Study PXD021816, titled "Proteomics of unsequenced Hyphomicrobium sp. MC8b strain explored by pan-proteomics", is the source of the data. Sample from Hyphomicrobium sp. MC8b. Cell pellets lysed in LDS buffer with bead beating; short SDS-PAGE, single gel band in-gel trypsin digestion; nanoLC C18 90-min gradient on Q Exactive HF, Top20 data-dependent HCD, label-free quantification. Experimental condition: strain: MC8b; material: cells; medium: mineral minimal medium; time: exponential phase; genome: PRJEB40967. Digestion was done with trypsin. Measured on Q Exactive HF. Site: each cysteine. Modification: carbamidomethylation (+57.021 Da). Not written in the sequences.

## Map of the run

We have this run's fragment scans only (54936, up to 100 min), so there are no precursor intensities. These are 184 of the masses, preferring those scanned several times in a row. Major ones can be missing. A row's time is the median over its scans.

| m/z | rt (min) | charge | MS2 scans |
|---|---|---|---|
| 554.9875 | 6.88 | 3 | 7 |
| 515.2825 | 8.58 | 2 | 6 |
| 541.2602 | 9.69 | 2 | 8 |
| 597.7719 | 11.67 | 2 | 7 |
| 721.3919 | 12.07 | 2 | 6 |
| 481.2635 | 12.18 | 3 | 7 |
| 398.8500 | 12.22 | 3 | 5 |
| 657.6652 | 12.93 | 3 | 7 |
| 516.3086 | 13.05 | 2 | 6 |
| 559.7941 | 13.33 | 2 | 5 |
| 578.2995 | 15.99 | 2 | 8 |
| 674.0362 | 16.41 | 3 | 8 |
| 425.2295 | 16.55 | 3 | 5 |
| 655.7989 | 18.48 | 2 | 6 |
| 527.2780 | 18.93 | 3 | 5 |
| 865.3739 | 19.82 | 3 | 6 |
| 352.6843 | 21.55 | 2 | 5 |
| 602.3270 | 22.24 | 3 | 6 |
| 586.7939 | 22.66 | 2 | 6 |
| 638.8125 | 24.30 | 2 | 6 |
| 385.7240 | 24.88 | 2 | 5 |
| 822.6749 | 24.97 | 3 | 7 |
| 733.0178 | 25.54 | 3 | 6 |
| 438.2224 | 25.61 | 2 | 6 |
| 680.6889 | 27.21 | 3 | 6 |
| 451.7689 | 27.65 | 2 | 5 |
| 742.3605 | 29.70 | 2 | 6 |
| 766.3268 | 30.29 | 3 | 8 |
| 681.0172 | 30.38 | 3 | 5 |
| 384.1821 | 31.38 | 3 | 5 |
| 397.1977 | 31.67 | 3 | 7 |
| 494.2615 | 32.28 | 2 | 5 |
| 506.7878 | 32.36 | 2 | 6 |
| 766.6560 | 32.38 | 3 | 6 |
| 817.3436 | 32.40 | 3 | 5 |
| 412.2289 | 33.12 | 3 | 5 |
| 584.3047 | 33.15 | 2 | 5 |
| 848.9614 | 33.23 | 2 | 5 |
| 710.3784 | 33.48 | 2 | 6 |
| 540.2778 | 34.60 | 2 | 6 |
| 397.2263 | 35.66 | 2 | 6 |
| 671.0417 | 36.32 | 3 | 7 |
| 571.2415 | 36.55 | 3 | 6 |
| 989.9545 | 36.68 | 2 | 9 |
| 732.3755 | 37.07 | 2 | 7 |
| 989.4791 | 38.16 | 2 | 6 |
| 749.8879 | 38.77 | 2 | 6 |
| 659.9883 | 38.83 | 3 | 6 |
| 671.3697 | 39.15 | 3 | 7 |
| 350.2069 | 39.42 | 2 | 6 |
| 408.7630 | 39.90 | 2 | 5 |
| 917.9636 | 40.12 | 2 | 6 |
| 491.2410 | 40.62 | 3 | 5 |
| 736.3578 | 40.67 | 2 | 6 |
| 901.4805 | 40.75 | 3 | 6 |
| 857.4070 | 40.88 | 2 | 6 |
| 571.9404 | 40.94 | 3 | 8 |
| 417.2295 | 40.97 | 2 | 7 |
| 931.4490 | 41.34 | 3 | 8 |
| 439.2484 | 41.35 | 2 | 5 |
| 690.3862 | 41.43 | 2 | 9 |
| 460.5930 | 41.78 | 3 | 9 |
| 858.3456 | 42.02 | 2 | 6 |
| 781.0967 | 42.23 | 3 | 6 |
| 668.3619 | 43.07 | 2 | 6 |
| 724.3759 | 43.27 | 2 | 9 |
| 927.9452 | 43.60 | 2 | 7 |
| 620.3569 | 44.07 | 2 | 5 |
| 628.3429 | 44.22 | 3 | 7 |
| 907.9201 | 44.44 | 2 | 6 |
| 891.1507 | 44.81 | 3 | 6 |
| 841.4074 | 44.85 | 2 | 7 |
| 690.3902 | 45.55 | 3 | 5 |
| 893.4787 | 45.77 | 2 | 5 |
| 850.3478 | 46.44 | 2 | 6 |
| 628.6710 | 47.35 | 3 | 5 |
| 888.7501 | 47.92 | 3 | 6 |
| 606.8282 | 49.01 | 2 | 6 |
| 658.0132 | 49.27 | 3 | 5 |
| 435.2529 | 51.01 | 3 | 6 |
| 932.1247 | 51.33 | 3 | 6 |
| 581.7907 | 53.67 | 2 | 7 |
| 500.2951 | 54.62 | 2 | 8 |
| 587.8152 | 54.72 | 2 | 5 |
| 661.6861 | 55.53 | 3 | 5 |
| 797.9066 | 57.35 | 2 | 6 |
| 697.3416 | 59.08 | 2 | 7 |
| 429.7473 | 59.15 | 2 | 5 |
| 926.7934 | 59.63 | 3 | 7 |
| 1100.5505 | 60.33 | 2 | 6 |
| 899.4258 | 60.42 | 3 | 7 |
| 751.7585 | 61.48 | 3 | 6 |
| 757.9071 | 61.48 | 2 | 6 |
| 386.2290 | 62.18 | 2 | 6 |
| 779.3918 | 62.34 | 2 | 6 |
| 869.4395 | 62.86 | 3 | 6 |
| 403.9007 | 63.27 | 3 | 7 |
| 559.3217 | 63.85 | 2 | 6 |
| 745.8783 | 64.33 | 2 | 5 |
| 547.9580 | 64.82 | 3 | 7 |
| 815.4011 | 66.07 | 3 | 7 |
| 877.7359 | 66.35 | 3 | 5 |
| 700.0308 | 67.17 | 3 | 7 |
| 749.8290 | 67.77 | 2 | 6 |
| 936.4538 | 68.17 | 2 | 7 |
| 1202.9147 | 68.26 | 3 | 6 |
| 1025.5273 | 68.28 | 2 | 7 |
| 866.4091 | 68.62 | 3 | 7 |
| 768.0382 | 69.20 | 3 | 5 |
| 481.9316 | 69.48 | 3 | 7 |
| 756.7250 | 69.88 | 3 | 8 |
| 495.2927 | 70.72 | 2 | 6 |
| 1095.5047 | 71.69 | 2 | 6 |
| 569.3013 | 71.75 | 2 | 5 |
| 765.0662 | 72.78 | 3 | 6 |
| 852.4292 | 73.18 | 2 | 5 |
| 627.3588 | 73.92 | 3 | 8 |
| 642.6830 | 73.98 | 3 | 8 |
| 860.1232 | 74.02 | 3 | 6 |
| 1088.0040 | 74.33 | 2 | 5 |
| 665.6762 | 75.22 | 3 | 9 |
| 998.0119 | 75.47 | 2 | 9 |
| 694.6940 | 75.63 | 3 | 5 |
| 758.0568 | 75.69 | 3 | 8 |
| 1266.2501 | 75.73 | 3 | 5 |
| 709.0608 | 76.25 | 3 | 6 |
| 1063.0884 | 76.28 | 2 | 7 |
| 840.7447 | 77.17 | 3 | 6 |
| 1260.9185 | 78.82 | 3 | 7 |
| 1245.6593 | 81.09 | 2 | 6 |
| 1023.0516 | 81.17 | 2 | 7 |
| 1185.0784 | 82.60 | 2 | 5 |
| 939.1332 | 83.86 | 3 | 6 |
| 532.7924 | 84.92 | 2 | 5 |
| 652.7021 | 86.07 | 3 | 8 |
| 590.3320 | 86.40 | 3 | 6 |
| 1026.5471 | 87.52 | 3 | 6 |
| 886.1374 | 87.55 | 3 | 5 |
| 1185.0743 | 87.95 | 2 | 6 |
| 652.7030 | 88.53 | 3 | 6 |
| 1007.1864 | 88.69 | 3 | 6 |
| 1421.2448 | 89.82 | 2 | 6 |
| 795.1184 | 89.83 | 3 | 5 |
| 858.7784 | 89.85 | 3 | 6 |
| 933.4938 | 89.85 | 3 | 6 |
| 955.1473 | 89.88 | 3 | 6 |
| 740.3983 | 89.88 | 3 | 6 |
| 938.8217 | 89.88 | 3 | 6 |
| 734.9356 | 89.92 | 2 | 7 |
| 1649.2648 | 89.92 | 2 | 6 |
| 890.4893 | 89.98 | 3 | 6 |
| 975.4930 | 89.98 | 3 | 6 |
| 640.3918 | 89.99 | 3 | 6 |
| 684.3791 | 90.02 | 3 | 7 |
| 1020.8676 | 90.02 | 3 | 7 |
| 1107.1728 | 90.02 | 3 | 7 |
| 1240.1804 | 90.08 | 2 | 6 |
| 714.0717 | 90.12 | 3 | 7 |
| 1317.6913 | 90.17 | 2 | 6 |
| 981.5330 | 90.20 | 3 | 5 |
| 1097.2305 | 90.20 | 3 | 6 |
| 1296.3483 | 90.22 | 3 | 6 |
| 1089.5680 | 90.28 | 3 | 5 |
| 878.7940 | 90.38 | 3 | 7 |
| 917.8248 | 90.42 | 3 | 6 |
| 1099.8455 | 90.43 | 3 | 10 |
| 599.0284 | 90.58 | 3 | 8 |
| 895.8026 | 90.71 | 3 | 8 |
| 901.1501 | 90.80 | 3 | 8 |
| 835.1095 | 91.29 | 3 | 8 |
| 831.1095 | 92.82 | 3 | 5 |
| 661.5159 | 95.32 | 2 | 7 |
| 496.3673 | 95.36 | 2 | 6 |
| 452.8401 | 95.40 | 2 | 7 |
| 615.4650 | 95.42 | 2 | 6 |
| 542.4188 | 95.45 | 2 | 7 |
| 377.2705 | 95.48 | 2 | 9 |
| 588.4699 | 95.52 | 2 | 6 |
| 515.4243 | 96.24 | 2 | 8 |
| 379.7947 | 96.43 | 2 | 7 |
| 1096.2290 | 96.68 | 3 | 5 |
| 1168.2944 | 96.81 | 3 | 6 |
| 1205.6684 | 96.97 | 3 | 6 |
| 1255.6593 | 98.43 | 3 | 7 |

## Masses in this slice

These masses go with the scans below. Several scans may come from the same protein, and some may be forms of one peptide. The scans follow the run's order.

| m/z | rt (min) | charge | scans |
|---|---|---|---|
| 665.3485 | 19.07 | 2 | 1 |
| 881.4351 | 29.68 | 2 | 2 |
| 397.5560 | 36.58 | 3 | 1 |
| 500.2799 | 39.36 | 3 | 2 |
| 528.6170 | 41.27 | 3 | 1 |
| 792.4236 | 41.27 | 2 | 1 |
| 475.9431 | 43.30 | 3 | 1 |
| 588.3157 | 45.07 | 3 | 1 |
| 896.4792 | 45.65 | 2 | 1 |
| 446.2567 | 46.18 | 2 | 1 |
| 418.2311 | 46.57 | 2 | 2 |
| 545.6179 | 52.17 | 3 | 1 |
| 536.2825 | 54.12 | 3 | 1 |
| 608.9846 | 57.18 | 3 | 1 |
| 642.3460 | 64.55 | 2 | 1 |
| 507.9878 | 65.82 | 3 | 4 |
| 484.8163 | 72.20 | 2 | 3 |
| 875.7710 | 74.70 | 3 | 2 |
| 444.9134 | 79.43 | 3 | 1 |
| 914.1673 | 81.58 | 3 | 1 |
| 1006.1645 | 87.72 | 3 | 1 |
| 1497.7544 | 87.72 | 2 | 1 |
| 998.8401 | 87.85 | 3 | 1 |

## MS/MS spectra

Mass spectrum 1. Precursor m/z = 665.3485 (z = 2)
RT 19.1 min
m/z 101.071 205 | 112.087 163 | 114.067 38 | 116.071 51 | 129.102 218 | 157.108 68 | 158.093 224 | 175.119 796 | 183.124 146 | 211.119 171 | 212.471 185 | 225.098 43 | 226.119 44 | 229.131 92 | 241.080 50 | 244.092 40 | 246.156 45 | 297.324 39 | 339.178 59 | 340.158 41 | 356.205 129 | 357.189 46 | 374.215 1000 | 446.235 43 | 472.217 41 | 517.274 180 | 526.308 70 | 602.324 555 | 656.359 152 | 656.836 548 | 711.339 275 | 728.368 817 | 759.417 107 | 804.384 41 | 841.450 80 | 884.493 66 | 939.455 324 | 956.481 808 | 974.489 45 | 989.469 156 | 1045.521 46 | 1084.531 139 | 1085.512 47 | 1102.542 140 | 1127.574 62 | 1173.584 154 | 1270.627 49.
Peak labels: nothing assigned
Best candidate: unknown

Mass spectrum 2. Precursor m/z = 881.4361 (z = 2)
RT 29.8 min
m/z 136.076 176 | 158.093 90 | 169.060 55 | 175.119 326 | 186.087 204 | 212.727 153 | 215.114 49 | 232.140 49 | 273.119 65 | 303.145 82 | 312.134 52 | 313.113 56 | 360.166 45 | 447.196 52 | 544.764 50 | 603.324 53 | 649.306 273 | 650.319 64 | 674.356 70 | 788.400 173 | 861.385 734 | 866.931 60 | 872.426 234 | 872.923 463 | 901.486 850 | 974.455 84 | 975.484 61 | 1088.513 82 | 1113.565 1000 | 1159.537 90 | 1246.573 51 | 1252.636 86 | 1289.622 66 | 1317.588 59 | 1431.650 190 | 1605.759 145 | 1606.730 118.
Peak labels: nothing assigned
Best candidate: no reliable match

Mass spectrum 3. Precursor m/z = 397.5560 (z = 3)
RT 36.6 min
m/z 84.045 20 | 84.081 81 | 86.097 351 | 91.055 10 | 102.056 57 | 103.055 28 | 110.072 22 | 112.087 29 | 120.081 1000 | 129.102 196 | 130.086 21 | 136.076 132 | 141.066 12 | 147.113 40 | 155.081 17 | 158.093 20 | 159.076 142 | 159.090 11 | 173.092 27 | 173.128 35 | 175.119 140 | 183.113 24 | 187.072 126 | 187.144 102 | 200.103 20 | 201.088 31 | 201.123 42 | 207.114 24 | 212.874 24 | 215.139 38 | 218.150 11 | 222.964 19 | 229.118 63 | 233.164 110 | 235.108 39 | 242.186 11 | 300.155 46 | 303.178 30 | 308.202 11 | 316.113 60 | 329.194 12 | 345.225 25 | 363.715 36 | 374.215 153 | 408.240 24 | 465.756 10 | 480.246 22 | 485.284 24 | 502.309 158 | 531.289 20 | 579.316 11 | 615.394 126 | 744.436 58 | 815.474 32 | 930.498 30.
Peak labels:
y1 175.119
y2 303.178
y3 374.215
y4 502.309
y5 615.394
y5^2 308.202
y6 744.436
y7 815.474
y7^2 408.240
y8 930.498
y8^2 465.756
y1-NH3 158.093
y4-NH3 485.284
y6-H2O^2 363.715
a2 233.164
int DA-CO 159.076
int AE-CO 173.092
int DA 187.072
int AQ 200.103
int AE 201.088
int LD-CO 201.123
int LD 229.118
int LK 242.186
int LDA 300.155
int DAE 316.113
imm E-H2O 84.045
imm K-NH3 84.081
imm L/I 86.097
imm E 102.056
imm R-NH3 112.087
imm F 120.081
Best candidate: FLDAELKAQR - 99%
From: Outer membrane protein (SAMN04488557_1836, A0A1I7NEL3, Hyphomicrobium facile)

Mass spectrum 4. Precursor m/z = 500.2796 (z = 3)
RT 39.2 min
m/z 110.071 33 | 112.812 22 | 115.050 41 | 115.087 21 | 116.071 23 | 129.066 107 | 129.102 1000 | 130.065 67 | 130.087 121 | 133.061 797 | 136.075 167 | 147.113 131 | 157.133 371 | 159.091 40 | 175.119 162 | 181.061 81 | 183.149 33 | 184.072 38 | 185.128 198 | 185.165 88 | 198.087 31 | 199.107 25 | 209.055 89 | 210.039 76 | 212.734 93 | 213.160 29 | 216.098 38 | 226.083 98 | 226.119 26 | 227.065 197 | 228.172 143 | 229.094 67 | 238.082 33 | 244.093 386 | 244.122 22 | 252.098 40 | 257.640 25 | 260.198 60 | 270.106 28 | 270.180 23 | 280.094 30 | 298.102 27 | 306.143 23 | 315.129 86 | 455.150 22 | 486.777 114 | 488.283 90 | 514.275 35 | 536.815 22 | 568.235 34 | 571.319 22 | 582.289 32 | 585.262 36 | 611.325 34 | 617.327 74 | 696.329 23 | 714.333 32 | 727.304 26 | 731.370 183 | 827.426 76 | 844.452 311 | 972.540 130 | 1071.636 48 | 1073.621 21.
Peak labels:
y1 147.113
y2 260.198
y4 488.283
y5 617.327
y6 731.370
y7 844.452
y8 972.540
y8^2 486.777
b2 244.093
b3 315.129
y1-H2O 129.102
y1-NH3 130.087
y6-NH3 714.333
y7-NH3 827.426
b2-H2O 226.083
b2-NH3 227.065
b3-NH3 298.102
a2 216.098
Best candidate: DQAIVKLNENNLK - 99%
From: Outer membrane protein (SAMN04488557_1836, A0A1I7NEL3, Hyphomicrobium facile)

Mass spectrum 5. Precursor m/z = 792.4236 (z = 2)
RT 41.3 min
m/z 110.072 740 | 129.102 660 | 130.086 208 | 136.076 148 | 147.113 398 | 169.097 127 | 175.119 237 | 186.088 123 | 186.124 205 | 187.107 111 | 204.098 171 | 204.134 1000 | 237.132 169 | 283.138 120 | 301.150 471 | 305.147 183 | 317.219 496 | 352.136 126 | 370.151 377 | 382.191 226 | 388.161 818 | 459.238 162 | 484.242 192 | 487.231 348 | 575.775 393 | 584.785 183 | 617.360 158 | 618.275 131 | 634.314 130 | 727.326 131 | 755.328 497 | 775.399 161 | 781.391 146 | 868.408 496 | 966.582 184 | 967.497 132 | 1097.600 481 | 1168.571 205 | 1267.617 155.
Peak labels:
y1 147.113
y2 204.134
y3 317.219
y6 617.360
y9 966.582
y10 1097.600
b3 388.161
b4 487.231
b5 618.275
b6 755.328
b7 868.408
b8 967.497
b8^2 484.242
b10 1168.571
b10^2 584.785
b11 1267.617
b11^2 634.314
y1-H2O 129.102
y1-NH3 130.086
y2-H2O 186.124
y2-NH3 187.107
b3-H2O 370.151
b10-H2O^2 575.775
a4 459.238
int VSN-H2O 283.138
int VSN 301.150
int MHI 382.191
imm H 110.072
imm Y 136.076
Best candidate: YSHVMHIVSNVIGK - 99%
From: Anthranilate synthase component 1 (trpE, A0A1I7NWA3, Hyphomicrobium facile)

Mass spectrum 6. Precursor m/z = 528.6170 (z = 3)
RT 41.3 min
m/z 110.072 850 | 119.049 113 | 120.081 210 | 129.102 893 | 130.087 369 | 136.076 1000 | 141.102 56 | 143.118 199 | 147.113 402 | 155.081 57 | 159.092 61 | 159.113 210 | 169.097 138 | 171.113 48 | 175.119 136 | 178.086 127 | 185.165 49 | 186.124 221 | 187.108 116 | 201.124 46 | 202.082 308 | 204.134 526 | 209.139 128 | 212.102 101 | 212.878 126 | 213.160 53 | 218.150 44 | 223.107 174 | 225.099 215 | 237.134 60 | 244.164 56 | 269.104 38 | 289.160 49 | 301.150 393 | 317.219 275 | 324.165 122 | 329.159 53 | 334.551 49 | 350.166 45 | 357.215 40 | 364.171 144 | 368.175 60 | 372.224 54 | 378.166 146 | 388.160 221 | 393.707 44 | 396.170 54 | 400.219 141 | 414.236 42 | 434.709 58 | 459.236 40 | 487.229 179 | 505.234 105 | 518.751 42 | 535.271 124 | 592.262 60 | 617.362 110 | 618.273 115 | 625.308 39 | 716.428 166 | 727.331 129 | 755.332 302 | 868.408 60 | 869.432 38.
Same neutral mass as scan 5, at another charge and at about the same time. Shared peaks include that scan's b4, b5, b6, b7, y1, y2, y3 and y6.
Peak labels:
y1 147.113
y2 204.134
y3 317.219
y3^2 159.113
y6 617.362
y7 716.428
b3 388.160
b4 487.229
b5 618.273
b6 755.332
b6^2 378.166
b7 868.408
b7^2 434.709
y1-H2O 129.102
y1-NH3 130.087
y2-H2O 186.124
y2-NH3 187.108
b9-H2O^2 518.751
b11-H2O^2 625.308
a2 223.107
a4 459.236
a6 727.331
int IG-CO 143.118
int IG 171.113
int IV-CO 185.165
int SN 202.082
int HV-CO 209.139
int IV 213.160
int SH 225.099
int HV 237.134
int MH 269.104
int VSN 301.150
int SHV 324.165
int HVM 368.175
int VSNV 400.219
int IVSN 414.236
int HVMH 505.234
imm H 110.072
imm Y 136.076
Best candidate: YSHVMHIVSNVIGK - 99%
From: Anthranilate synthase component 1 (trpE, A0A1I7NWA3, Hyphomicrobium facile)

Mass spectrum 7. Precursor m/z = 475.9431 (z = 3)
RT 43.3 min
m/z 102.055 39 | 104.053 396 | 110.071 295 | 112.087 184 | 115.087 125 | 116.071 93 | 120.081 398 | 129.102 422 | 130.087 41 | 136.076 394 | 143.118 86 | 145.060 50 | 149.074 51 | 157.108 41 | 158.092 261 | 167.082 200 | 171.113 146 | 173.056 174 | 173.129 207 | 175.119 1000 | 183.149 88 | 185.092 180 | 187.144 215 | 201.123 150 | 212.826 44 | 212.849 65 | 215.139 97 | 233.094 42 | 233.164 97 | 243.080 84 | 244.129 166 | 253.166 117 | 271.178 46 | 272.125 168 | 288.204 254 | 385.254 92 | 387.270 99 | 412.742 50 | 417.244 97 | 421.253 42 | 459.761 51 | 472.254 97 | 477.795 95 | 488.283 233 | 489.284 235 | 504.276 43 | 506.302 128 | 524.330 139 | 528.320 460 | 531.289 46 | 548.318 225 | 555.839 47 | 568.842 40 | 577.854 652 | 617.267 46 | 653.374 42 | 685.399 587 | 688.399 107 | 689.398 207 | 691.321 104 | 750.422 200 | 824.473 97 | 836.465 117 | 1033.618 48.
Peak labels:
y1 175.119
y7 685.399
y8^2 421.253
y9^2 477.795
y10^2 528.320
y11^2 577.854
b2 173.056
b3 272.125
y1-H2O 157.108
y1-NH3 158.092
y8-NH3 824.473
y8-NH3^2 412.742
a2 145.060
a3 244.129
imm R-NH3 112.087
Best candidate: DGVVTIRPIAGTAR - 99%
From: a variant or close relative of Anthranilate synthase component 1 (trpE, A0A1I7NWA3, Hyphomicrobium facile)

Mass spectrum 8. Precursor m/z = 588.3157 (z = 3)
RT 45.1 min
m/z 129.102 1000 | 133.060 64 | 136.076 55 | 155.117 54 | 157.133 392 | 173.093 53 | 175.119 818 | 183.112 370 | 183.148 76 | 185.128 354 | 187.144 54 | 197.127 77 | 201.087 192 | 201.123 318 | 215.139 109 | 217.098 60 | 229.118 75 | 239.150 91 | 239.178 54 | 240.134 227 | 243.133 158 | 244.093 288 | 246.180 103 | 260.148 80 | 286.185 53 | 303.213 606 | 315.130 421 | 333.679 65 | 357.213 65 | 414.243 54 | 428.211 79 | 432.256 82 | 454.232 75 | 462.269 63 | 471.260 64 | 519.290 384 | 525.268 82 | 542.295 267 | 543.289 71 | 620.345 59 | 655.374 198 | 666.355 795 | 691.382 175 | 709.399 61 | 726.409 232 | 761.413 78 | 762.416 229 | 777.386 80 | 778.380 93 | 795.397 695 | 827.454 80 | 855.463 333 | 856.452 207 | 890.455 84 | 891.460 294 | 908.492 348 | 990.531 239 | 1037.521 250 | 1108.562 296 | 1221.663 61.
Peak labels:
y1 175.119
y2 303.213
y3 432.256
y4 519.290
y4^2 260.148
y5 666.355
y5^2 333.679
y6 795.397
y7 908.492
y8 1037.521
y9 1108.562
y10 1221.663
b4 471.260
b5 542.295
b6 655.374
b7 726.409
b8 855.463
y2-NH3 286.185
y3-H2O 414.243
y6-H2O 777.386
y6-NH3 778.380
y7-H2O 890.455
y7-NH3 891.460
b4-NH3 454.232
b5-NH3 525.268
b7-NH3 709.399
int AL-CO 157.133
int AE-CO 173.093
int AL 185.128
int AE 201.087
int EL-CO 215.139
int EL 243.133
int DQ 244.093
int DQA 315.130
int DQAL 428.211
Best candidate: KVDQALAELEFSEKR - 99%
From: Large ribosomal subunit protein uL22 (rplV, N0B3V7, Hyphomicrobium denitrificans)

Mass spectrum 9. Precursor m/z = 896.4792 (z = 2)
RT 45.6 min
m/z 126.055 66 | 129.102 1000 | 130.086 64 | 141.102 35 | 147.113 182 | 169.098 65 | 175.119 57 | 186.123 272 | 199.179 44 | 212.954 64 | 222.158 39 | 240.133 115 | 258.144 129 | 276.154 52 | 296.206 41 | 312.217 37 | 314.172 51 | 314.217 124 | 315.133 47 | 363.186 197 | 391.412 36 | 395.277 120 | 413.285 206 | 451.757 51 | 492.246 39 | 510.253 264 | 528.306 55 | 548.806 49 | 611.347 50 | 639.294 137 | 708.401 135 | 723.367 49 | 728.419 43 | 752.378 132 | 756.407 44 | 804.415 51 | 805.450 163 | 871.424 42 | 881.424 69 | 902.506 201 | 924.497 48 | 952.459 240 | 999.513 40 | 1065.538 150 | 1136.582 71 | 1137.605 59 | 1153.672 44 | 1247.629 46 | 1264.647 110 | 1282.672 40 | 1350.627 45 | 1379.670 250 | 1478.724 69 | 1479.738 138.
Peak labels:
y1 147.113
y2 276.154
y3 363.186
y4 510.253
y5 639.294
y6 752.378
y7 881.424
y8 952.459
y9 1065.538
y10 1136.582
y11 1264.647
y12 1379.670
y13 1478.724
b2 186.123
b3 314.217
b4 413.285
b5 528.306
y1-H2O 129.102
y1-NH3 130.086
y2-H2O 258.144
y4-H2O 492.246
b2-NH3 169.098
b3-H2O 296.206
b4-H2O 395.277
int LAE 314.172
Best candidate: GKKVDQALAELEFSEK - 99%
From: Large ribosomal subunit protein uL22 (rplV, N0B3V7, Hyphomicrobium denitrificans)

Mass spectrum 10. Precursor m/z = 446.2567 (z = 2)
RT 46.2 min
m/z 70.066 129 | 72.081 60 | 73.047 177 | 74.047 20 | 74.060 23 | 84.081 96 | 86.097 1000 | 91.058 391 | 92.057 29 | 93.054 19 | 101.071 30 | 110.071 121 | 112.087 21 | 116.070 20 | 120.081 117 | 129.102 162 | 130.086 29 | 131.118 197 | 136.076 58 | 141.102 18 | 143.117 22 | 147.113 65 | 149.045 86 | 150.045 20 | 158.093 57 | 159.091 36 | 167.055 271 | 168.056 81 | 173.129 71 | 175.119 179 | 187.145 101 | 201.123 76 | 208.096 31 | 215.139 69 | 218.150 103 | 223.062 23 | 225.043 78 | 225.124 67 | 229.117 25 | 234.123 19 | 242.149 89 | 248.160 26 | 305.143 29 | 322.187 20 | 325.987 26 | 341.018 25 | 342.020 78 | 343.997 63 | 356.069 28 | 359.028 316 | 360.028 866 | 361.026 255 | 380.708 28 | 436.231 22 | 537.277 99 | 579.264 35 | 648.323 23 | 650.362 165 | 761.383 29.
Peak labels:
y1 175.119
y2 322.187
y3 436.231
y4 537.277
y5 650.362
b2 242.149
y1-NH3 158.093
y6-H2O^2 380.708
b2-NH3 225.124
imm T 74.060
imm L/I 86.097
imm Q 101.071
imm R-NH3 112.087
imm F 120.081
Best candidate: LQLTNFR - 98%

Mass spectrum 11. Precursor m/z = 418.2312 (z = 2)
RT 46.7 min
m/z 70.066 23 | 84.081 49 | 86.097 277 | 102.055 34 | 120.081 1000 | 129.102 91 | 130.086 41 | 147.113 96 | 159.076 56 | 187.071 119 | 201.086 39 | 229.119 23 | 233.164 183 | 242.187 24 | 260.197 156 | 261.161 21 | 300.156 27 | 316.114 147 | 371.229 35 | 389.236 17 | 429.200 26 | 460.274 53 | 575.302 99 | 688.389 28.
Against scan 3, the neutral mass is about 355.20 Da lighter. Shifted by that mass: scan 3's y4 to 147.113 (y1 here), y5 to 260.197 (y2 here), y6 to 389.236 (y3 here), y7 to 460.274 (y4 here), y8 to 575.302 (y5 here).
Peak labels:
y1 147.113
y2 260.197
y3 389.236
y4 460.274
y5 575.302
y6 688.389
b2 261.161
y1-H2O 129.102
y1-NH3 130.086
y2-H2O 242.187
y3-H2O 371.229
a2 233.164
int DA-CO 159.076
int DA 187.071
int AE 201.086
int LD 229.119
int LDA 300.156
int DAE 316.114
int LDAE 429.200
imm K-NH3 84.081
imm L/I 86.097
imm E 102.055
imm F 120.081
Best candidate: FLDAELK - 99%
From: Outer membrane protein (SAMN04488557_1836, A0A1I7NEL3, Hyphomicrobium facile)

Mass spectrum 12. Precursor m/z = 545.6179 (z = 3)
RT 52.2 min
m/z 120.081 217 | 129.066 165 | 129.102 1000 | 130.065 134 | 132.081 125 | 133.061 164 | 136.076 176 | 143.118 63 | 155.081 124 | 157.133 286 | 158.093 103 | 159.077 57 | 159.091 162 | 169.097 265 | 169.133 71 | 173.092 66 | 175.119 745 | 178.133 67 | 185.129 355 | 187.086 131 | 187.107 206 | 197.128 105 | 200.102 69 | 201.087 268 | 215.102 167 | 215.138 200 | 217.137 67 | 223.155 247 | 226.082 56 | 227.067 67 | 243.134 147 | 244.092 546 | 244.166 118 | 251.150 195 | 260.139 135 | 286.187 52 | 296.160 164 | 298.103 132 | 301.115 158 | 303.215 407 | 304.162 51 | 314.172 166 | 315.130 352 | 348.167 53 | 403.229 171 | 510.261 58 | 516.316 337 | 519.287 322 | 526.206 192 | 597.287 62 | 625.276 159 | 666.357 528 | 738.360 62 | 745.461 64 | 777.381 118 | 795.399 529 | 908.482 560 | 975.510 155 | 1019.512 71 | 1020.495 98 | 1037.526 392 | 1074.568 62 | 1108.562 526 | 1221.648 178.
Compared with scan 8, the neutral mass is about 128.09 Da lighter. Recurring here: that scan's y2, y4, y5, y6, y7, y8, y9 and y10.
Peak labels:
y1 175.119
y2 303.215
y4 519.287
y5 666.357
y6 795.399
y7 908.482
y8 1037.526
y9 1108.562
y10 1221.648
b2 215.102
y1-NH3 158.093
y2-NH3 286.187
y6-H2O 777.381
y8-H2O 1019.512
y8-NH3 1020.495
b5-NH3 510.261
a2 187.107
int LAE-H2O 296.160
int LAE 314.172
int DQA 315.130
imm F 120.081
Best candidate: VDQALAELEFSEKR - 99%
From: Large ribosomal subunit protein uL22 (rplV, N0B3V7, Hyphomicrobium denitrificans)

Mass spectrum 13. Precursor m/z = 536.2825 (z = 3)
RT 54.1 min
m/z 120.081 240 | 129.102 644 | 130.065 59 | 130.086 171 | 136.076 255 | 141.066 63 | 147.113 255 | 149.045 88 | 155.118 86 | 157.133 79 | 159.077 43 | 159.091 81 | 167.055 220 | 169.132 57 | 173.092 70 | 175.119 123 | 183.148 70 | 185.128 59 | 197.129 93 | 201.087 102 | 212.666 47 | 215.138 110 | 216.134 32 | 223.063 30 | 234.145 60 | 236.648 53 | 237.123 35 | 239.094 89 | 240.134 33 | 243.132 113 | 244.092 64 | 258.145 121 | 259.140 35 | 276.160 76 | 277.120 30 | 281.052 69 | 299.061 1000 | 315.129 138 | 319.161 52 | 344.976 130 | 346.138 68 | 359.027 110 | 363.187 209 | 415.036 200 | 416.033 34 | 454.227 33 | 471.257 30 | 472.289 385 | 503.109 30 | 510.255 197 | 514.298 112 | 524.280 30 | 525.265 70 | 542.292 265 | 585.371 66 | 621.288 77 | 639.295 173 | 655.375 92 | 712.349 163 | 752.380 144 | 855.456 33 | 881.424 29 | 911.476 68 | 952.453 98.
Against scan 8, the neutral mass is about 156.10 Da lighter. Recurring here: scan 8's b4, b5, b6 and b8. Shifted by that mass: scan 8's y2 to 147.113 (y1 here), y4 to 363.187 (y3 here), y5 to 510.255 (y4 here), y6 to 639.295 (y5 here), y7 to 752.380 (y6 here).
Peak labels:
y1 147.113
y3 363.187
y4 510.255
y5 639.295
y6 752.380
y7 881.424
y8 952.453
b4 471.257
b5 542.292
b6 655.375
b8 855.456
y1-H2O 129.102
y1-NH3 130.086
y2-H2O 258.145
y3-H2O^2 173.092
y5-H2O 621.288
b4-NH3 454.227
b5-H2O 524.280
b5-NH3 525.265
a5 514.298
int DQA 315.129
imm F 120.081
Best candidate: KVDQALAELEFSEK - 99%
From: Large ribosomal subunit protein uL22 (rplV, N0B3V7, Hyphomicrobium denitrificans)

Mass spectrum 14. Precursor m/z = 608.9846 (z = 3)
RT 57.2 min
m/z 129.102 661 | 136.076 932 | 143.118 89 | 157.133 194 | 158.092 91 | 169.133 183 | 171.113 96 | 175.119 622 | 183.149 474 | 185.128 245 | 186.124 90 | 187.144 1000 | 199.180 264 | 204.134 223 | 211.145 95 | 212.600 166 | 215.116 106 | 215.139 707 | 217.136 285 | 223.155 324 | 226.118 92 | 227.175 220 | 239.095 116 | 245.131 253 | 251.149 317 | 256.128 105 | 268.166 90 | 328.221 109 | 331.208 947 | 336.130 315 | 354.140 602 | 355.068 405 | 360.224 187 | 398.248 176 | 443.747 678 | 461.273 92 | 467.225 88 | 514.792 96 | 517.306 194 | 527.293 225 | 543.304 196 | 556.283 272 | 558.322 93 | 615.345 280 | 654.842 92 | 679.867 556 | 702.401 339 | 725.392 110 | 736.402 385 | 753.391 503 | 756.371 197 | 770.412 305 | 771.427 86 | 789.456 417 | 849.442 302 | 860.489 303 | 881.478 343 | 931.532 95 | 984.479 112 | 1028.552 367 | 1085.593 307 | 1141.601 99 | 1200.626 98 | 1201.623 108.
Peak labels:
y1 175.119
y3 331.208
y8^2 443.747
y12^2 679.867
y13^2 736.402
b3 354.140
b4 467.225
y1-NH3 158.092
y2-NH3 215.116
y7-NH3 756.371
y9-NH3 984.479
b3-H2O 336.130
Best candidate: SEHLMLLDLGRNDVGR - 90%
From: Anthranilate synthase component 1 (trpE, A0A1I7NWA3, Hyphomicrobium facile)

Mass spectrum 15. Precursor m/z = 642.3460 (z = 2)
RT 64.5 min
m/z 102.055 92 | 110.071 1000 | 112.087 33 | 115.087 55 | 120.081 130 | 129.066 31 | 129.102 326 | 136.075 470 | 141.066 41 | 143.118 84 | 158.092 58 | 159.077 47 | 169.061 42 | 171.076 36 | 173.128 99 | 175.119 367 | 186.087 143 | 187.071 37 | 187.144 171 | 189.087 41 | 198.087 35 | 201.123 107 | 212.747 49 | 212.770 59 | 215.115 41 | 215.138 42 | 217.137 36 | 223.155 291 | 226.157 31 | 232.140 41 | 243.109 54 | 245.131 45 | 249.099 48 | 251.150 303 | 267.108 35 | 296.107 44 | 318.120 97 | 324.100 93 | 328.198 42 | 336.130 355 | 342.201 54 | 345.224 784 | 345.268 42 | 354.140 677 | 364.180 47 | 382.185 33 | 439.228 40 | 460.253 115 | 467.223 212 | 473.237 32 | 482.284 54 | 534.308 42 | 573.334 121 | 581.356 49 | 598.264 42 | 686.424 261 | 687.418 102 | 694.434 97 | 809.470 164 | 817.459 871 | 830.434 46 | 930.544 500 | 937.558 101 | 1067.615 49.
Against scan 14, the neutral mass is about 541.25 Da lighter. Shared peaks include that scan's b3, b4 and y1.
Peak labels:
y1 175.119
y2 232.140
y3 345.224
y4 460.253
y5 573.334
y6 686.424
y7 817.459
y8 930.544
y9^2 534.308
b3 354.140
b4 467.223
b5 598.264
y1-NH3 158.092
y2-NH3 215.115
y3-NH3 328.198
b3-H2O 336.130
a2 189.087
a4 439.228
int LM-CO 217.137
int HL-CO 223.155
int LM 245.131
int EH-H2O 249.099
int HL 251.150
int EH 267.108
int LLD 342.201
imm E 102.055
imm H 110.071
imm R-NH3 112.087
Best candidate: SEHLMLLDLGR - 99%
From: Anthranilate synthase component 1 (trpE, A0A1I7NWA3, Hyphomicrobium facile)

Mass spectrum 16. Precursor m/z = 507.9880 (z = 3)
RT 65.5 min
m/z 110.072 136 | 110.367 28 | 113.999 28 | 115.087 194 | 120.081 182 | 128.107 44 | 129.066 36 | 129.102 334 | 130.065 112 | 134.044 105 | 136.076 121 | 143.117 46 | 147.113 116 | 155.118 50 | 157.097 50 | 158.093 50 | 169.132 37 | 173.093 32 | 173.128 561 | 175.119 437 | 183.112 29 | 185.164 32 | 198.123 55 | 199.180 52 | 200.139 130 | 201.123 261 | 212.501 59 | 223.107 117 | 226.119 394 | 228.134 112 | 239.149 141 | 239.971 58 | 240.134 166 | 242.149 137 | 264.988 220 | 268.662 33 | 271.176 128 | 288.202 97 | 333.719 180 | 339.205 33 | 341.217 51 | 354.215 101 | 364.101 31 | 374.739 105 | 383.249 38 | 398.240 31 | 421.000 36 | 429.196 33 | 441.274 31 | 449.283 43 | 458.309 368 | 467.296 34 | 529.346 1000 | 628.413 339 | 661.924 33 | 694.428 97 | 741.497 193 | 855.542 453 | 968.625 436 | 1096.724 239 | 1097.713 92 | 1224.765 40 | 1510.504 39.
Peak labels:
y1 175.119
y2 288.202
y4 458.309
y5 529.346
y6 628.413
y7 741.497
y8 855.542
y9 968.625
y10 1096.724
y11 1224.765
b2 201.123
y1-NH3 158.093
y2-NH3 271.176
b2-H2O 183.112
b5-H2O^2 268.662
a2 173.128
int AG 129.066
int PQ-CO 198.123
int LN-CO 200.139
int PQ 226.119
int LN 228.134
int AGL 242.149
int LNL 341.217
int PQK 354.215
int NLVA 398.240
int PQKL 467.296
int PQKLNL 694.428
Best candidate: ISPQKLNLVAGLIR - 99%
From: Large ribosomal subunit protein uL22 (rplV, N0B3V7, Hyphomicrobium denitrificans)

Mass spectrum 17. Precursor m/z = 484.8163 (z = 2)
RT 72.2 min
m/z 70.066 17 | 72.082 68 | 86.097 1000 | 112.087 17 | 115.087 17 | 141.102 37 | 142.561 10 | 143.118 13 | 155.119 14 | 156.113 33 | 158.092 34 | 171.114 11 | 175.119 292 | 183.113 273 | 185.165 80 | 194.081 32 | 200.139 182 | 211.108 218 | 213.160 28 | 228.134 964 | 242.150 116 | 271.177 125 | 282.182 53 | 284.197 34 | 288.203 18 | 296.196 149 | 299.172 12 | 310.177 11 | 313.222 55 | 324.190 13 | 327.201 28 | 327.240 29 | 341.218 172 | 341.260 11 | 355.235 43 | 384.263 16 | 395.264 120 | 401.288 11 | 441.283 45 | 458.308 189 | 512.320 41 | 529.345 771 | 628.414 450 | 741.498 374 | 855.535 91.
Relative to scan 16, this peptide measures about 553.32 Da lighter. The peaks in common include scan 16's y1, y2, y4, y5, y6, y7 and y8.
Peak labels:
y1 175.119
y2 288.203
y3 401.288
y4 458.308
y5 529.345
y6 628.414
y7 741.498
y8 855.535
b2 228.134
b3 341.218
y1-NH3 158.092
y2-NH3 271.177
y3-NH3 384.263
y4-NH3 441.283
y5-NH3 512.320
b2-NH3 211.108
b3-NH3 324.190
a2 200.139
a3 313.222
int VA-CO 143.118
int VA 171.114
int LV-CO 185.165
int LV 213.160
int AGL 242.150
int LVA 284.197
int NLV 327.201
int AGLI 355.235
imm V 72.082
imm L/I 86.097
imm R-NH3 112.087
Best candidate: LNLVAGLIR - 99%
From: Large ribosomal subunit protein uL22 (rplV, N0B3V7, Hyphomicrobium denitrificans)

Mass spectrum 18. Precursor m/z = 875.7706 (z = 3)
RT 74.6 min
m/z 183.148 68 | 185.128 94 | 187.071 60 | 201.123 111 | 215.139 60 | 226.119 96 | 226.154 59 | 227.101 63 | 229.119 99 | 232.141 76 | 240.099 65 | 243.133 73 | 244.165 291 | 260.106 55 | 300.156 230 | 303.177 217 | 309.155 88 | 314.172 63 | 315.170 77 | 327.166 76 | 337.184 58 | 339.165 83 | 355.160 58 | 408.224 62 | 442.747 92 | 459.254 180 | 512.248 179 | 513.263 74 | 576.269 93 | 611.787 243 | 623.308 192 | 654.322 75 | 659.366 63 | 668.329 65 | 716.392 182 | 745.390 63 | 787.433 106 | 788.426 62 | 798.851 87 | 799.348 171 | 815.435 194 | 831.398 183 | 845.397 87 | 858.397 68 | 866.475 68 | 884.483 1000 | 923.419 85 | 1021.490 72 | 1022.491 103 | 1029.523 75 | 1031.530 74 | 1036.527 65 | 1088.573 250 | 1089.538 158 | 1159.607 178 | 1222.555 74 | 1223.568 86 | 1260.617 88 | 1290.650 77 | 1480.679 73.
Peak labels:
y2 244.165
y5 459.254
y7 659.366
y8 716.392
y9 787.433
y10 884.483
y10^2 442.747
y12 1088.573
y13 1159.607
y14 1290.650
b2 229.119
b8 923.419
b10^2 576.269
b11^2 611.787
b12^2 668.329
y2-H2O 226.154
y10-H2O 866.475
a2 201.123
int AI 185.128
int DA 187.071
int PAG 226.119
int MAG 260.106
int DAI 300.156
int PAGT 327.166
int PAGTVS 513.263
Best candidate: LDEKNHDAIDALMAGFPAGTVSGAPK - 99%
From: Anthranilate synthase component 1 (trpE, A0A1I7NWA3, Hyphomicrobium facile)

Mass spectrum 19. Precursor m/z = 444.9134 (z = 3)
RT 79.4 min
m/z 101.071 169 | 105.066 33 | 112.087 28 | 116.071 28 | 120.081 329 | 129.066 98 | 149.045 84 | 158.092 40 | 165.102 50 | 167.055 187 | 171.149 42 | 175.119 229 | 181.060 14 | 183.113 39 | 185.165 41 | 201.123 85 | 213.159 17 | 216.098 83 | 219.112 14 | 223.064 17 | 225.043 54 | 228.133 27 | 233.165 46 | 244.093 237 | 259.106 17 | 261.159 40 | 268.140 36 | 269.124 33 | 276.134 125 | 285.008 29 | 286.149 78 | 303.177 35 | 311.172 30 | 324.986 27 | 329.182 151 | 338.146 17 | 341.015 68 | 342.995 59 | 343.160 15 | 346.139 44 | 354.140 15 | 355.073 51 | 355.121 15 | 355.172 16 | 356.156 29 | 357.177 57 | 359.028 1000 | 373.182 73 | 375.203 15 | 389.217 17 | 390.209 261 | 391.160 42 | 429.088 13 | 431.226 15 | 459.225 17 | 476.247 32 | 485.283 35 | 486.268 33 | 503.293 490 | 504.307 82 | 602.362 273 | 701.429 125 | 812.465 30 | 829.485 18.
Peak labels:
y1 175.119
y2 303.177
y3 390.209
y4 503.293
y5 602.362
y6 701.429
y7 829.485
b2 129.066
b3 244.093
b4 357.177
y1-NH3 158.092
y2-NH3 286.149
y3-NH3 373.182
y4-H2O 485.283
y4-NH3 486.268
y7-NH3 812.465
a2 101.071
a3 216.098
a4 329.182
int LS-H2O 183.113
int VL-CO 185.165
int LS 201.123
int VL 213.159
int QV 228.133
int IF-CO 233.165
int IF 261.159
int FQ 276.134
int FQV 375.203
int IFQ 389.217
imm R-NH3 112.087
imm F 120.081
Best candidate: AGDIFQVVLSQR - 99%
From: Anthranilate synthase component 1 (trpE, A0A1I7NWA3, Hyphomicrobium facile)

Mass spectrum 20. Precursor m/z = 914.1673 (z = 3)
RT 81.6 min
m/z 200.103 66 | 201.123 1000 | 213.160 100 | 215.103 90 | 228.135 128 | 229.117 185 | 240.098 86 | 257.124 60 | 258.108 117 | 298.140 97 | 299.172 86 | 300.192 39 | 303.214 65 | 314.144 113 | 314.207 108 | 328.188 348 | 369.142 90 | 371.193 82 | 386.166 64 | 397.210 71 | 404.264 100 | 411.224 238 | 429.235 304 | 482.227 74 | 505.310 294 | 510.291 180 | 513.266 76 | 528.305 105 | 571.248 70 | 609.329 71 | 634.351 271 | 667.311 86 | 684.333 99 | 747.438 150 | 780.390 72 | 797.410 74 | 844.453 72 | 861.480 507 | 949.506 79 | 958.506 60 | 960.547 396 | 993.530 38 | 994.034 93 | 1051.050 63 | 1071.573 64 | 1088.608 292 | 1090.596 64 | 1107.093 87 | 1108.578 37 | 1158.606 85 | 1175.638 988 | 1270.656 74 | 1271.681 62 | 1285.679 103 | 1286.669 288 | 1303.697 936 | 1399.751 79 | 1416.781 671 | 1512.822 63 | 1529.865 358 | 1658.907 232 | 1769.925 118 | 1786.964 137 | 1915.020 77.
Peak labels:
y2 303.214
y3 404.264
y4 505.310
y5 634.351
y6 747.438
y7 861.480
y8 960.547
y9 1088.608
y10 1175.638
y11 1303.697
y12 1416.781
y13 1529.865
y14 1658.907
y15 1786.964
y16 1915.020
y17^2 993.530
y19^2 1107.093
b2 201.123
b3 314.207
b4 429.235
b5 528.305
y7-NH3 844.453
y9-NH3 1071.573
y10-NH3 1158.606
y11-H2O 1285.679
y11-NH3 1286.669
y12-NH3 1399.751
y15-NH3 1769.925
y16-NH3^2 949.506
b4-H2O 411.224
b5-H2O 510.291
int AQ 200.103
int VL 213.160
int DV 215.103
int LN 228.135
int LD 229.117
int QE-H2O 240.098
int QQ 257.124
int QE 258.108
int LNA 299.172
int NAQ 314.144
int VLD 328.188
int QEL 371.193
int QQE 386.166
Best candidate: TVLDVLNAQQELLQSQVNLETTKR - 99%
From: Outer membrane protein (SAMN04488557_1836, A0A1I7NEL3, Hyphomicrobium facile)

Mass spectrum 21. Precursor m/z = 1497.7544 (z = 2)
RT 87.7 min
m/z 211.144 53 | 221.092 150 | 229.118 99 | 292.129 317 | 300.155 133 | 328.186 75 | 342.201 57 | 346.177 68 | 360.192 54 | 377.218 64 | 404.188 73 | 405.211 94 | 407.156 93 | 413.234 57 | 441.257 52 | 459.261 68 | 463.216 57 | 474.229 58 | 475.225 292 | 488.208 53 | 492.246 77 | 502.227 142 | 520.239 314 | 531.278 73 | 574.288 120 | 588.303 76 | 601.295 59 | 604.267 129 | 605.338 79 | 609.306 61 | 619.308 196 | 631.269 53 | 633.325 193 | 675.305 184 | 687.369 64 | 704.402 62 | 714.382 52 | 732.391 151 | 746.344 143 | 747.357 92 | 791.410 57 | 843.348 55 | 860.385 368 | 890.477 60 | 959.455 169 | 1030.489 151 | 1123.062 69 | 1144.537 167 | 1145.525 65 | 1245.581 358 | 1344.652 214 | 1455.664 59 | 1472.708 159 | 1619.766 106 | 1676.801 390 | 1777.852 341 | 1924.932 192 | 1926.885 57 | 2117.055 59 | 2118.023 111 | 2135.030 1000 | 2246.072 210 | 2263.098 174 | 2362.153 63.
Peak labels:
y3 404.188
y4 475.225
y5 604.267
y6 675.305
y7 746.344
y8 860.385
y9 959.455
y10 1030.489
y11 1144.537
y12 1245.581
y13 1344.652
y14 1472.708
y15 1619.766
y16 1676.801
y17 1777.852
y18 1924.932
y20 2135.030
y21 2263.098
y22 2362.153
b2 221.092
b3 292.129
b4 405.211
b5 520.239
b6 633.325
b7 732.391
y8-NH3 843.348
y14-NH3 1455.664
y20-H2O 2117.055
y20-NH3 2118.023
y21-NH3 2246.072
y21-H2O^2 1123.062
b5-H2O 502.227
b7-H2O 714.382
a4 377.218
a5 492.246
a7 704.402
int PL 211.144
int LD 229.118
int ALD 300.155
int DLV 328.186
int LDL 342.201
int PLFT 459.261
int YALD 463.216
Best candidate: GYALDLVQPLFTGFQVTNAVNAAEANDR - 99%
From: Outer membrane protein (SAMN04488557_1836, A0A1I7NEL3, Hyphomicrobium facile)

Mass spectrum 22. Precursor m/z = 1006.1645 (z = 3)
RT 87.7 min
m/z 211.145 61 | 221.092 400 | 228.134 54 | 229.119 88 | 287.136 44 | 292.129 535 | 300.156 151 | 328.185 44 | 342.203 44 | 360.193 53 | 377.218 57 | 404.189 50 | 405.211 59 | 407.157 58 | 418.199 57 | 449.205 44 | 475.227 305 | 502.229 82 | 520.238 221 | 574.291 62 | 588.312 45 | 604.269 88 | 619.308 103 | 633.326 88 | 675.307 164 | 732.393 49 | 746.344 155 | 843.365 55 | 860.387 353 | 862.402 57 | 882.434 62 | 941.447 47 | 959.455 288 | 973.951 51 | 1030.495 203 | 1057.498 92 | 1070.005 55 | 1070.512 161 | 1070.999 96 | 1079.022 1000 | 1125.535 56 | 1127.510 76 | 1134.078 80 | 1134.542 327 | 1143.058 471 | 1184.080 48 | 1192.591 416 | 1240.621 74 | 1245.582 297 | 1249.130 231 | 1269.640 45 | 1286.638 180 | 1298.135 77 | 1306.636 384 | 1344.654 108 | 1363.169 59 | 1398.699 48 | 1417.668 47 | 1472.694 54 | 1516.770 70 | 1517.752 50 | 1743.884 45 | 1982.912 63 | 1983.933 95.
Peak labels: nothing assigned
Best candidate: none found

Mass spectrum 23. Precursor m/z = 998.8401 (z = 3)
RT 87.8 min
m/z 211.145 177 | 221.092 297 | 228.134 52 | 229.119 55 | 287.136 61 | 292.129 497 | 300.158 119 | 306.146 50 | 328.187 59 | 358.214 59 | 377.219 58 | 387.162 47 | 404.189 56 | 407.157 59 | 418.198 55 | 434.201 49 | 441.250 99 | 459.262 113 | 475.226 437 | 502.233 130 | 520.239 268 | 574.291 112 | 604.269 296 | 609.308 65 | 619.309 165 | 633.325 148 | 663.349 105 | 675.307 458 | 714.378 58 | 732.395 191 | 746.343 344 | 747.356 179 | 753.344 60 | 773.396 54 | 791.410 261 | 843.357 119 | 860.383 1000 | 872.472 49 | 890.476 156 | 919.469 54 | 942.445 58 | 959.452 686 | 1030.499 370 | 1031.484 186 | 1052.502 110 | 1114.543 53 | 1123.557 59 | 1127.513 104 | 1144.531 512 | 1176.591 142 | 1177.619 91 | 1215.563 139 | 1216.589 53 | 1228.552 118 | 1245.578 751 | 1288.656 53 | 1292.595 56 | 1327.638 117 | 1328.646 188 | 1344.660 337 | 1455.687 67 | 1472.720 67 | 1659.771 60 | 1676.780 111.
Same neutral mass as scan 21, in a different charge state and at about the same time. Recurring here: scan 21's y8, y9, y10, y11, y12, y13, y14 and y16.
Peak labels:
y3 404.189
y4 475.226
y5 604.269
y6 675.307
y7 746.343
y8 860.383
y9 959.452
y10 1030.499
y11 1144.531
y12 1245.578
y13 1344.660
y14 1472.720
y16 1676.780
b2 221.092
b3 292.129
b5 520.239
b6 633.325
b7 732.395
y3-NH3 387.162
y8-NH3 843.357
y11-NH3 1127.513
y12-NH3 1228.552
y13-NH3 1327.638
y14-NH3 1455.687
y16-NH3 1659.771
y21-NH3^2 1123.557
b5-H2O 502.233
b7-H2O 714.378
int PL 211.145
int VQ 228.134
int LD 229.119
int TNA 287.136
int ALD 300.158
int FTG 306.146
int DLV 328.187
int PLF 358.214
int TGFQ 434.201
int PLFT 459.262
int PLFTGF 663.349
y13-NH3 isotope 1328.646
Best candidate: GYALDLVQPLFTGFQVTNAVNAAEANDR - 99%
From: Outer membrane protein (SAMN04488557_1836, A0A1I7NEL3, Hyphomicrobium facile)

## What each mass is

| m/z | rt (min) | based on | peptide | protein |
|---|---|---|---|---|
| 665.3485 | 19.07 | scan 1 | unassigned | - |
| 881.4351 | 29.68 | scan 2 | unassigned | - |
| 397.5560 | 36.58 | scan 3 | FLDAELKAQR | Outer membrane protein (A0A1I7NEL3) |
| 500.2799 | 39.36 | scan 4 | DQAIVKLNENNLK | Outer membrane protein (A0A1I7NEL3) |
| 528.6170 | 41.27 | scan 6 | YSHVMHIVSNVIGK | trpE |
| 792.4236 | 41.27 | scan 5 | YSHVMHIVSNVIGK | trpE |
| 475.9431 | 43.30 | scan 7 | DGVVTIRPIAGTAR | a variant or close relative of trpE |
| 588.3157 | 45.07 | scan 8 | KVDQALAELEFSEKR | rplV |
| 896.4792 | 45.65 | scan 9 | GKKVDQALAELEFSEK | rplV |
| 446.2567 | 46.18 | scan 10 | LQLTNFR | - |
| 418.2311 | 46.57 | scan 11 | FLDAELK | Outer membrane protein (A0A1I7NEL3) |
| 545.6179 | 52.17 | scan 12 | VDQALAELEFSEKR | rplV |
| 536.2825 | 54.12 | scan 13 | KVDQALAELEFSEK | rplV |
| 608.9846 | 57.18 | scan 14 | SEHLMLLDLGRNDVGR | trpE |
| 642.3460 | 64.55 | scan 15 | SEHLMLLDLGR | trpE |
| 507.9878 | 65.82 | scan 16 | ISPQKLNLVAGLIR | rplV |
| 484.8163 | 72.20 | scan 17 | LNLVAGLIR | rplV |
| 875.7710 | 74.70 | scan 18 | LDEKNHDAIDALMAGFPAGTVSGAPK | trpE |
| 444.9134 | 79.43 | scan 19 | AGDIFQVVLSQR | trpE |
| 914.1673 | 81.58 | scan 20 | TVLDVLNAQQELLQSQVNLETTKR | Outer membrane protein (A0A1I7NEL3) |
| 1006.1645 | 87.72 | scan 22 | unassigned | - |
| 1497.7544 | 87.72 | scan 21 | GYALDLVQPLFTGFQVTNAVNAAEANDR | Outer membrane protein (A0A1I7NEL3) |
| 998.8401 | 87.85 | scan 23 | GYALDLVQPLFTGFQVTNAVNAAEANDR | Outer membrane protein (A0A1I7NEL3) |

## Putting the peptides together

- Scans 3, 4, 11, 20, 21 and 23: 5 peptides of Outer membrane protein (SAMN04488557_1836, A0A1I7NEL3, Hyphomicrobium facile). These scans cover residues 112-139, 166-188 and 402-425 of its 487 residues.
- Scans 5, 6, 7, 14, 15, 18 and 19: 6 peptides of Anthranilate synthase component 1 (trpE, A0A1I7NWA3, Hyphomicrobium facile) or of its close relatives.
- Scans 8, 9, 12, 13, 16 and 17: 6 peptides of Large ribosomal subunit protein uL22 (rplV, N0B3V7, Hyphomicrobium denitrificans). These scans cover residues 24-54 of its 149 residues.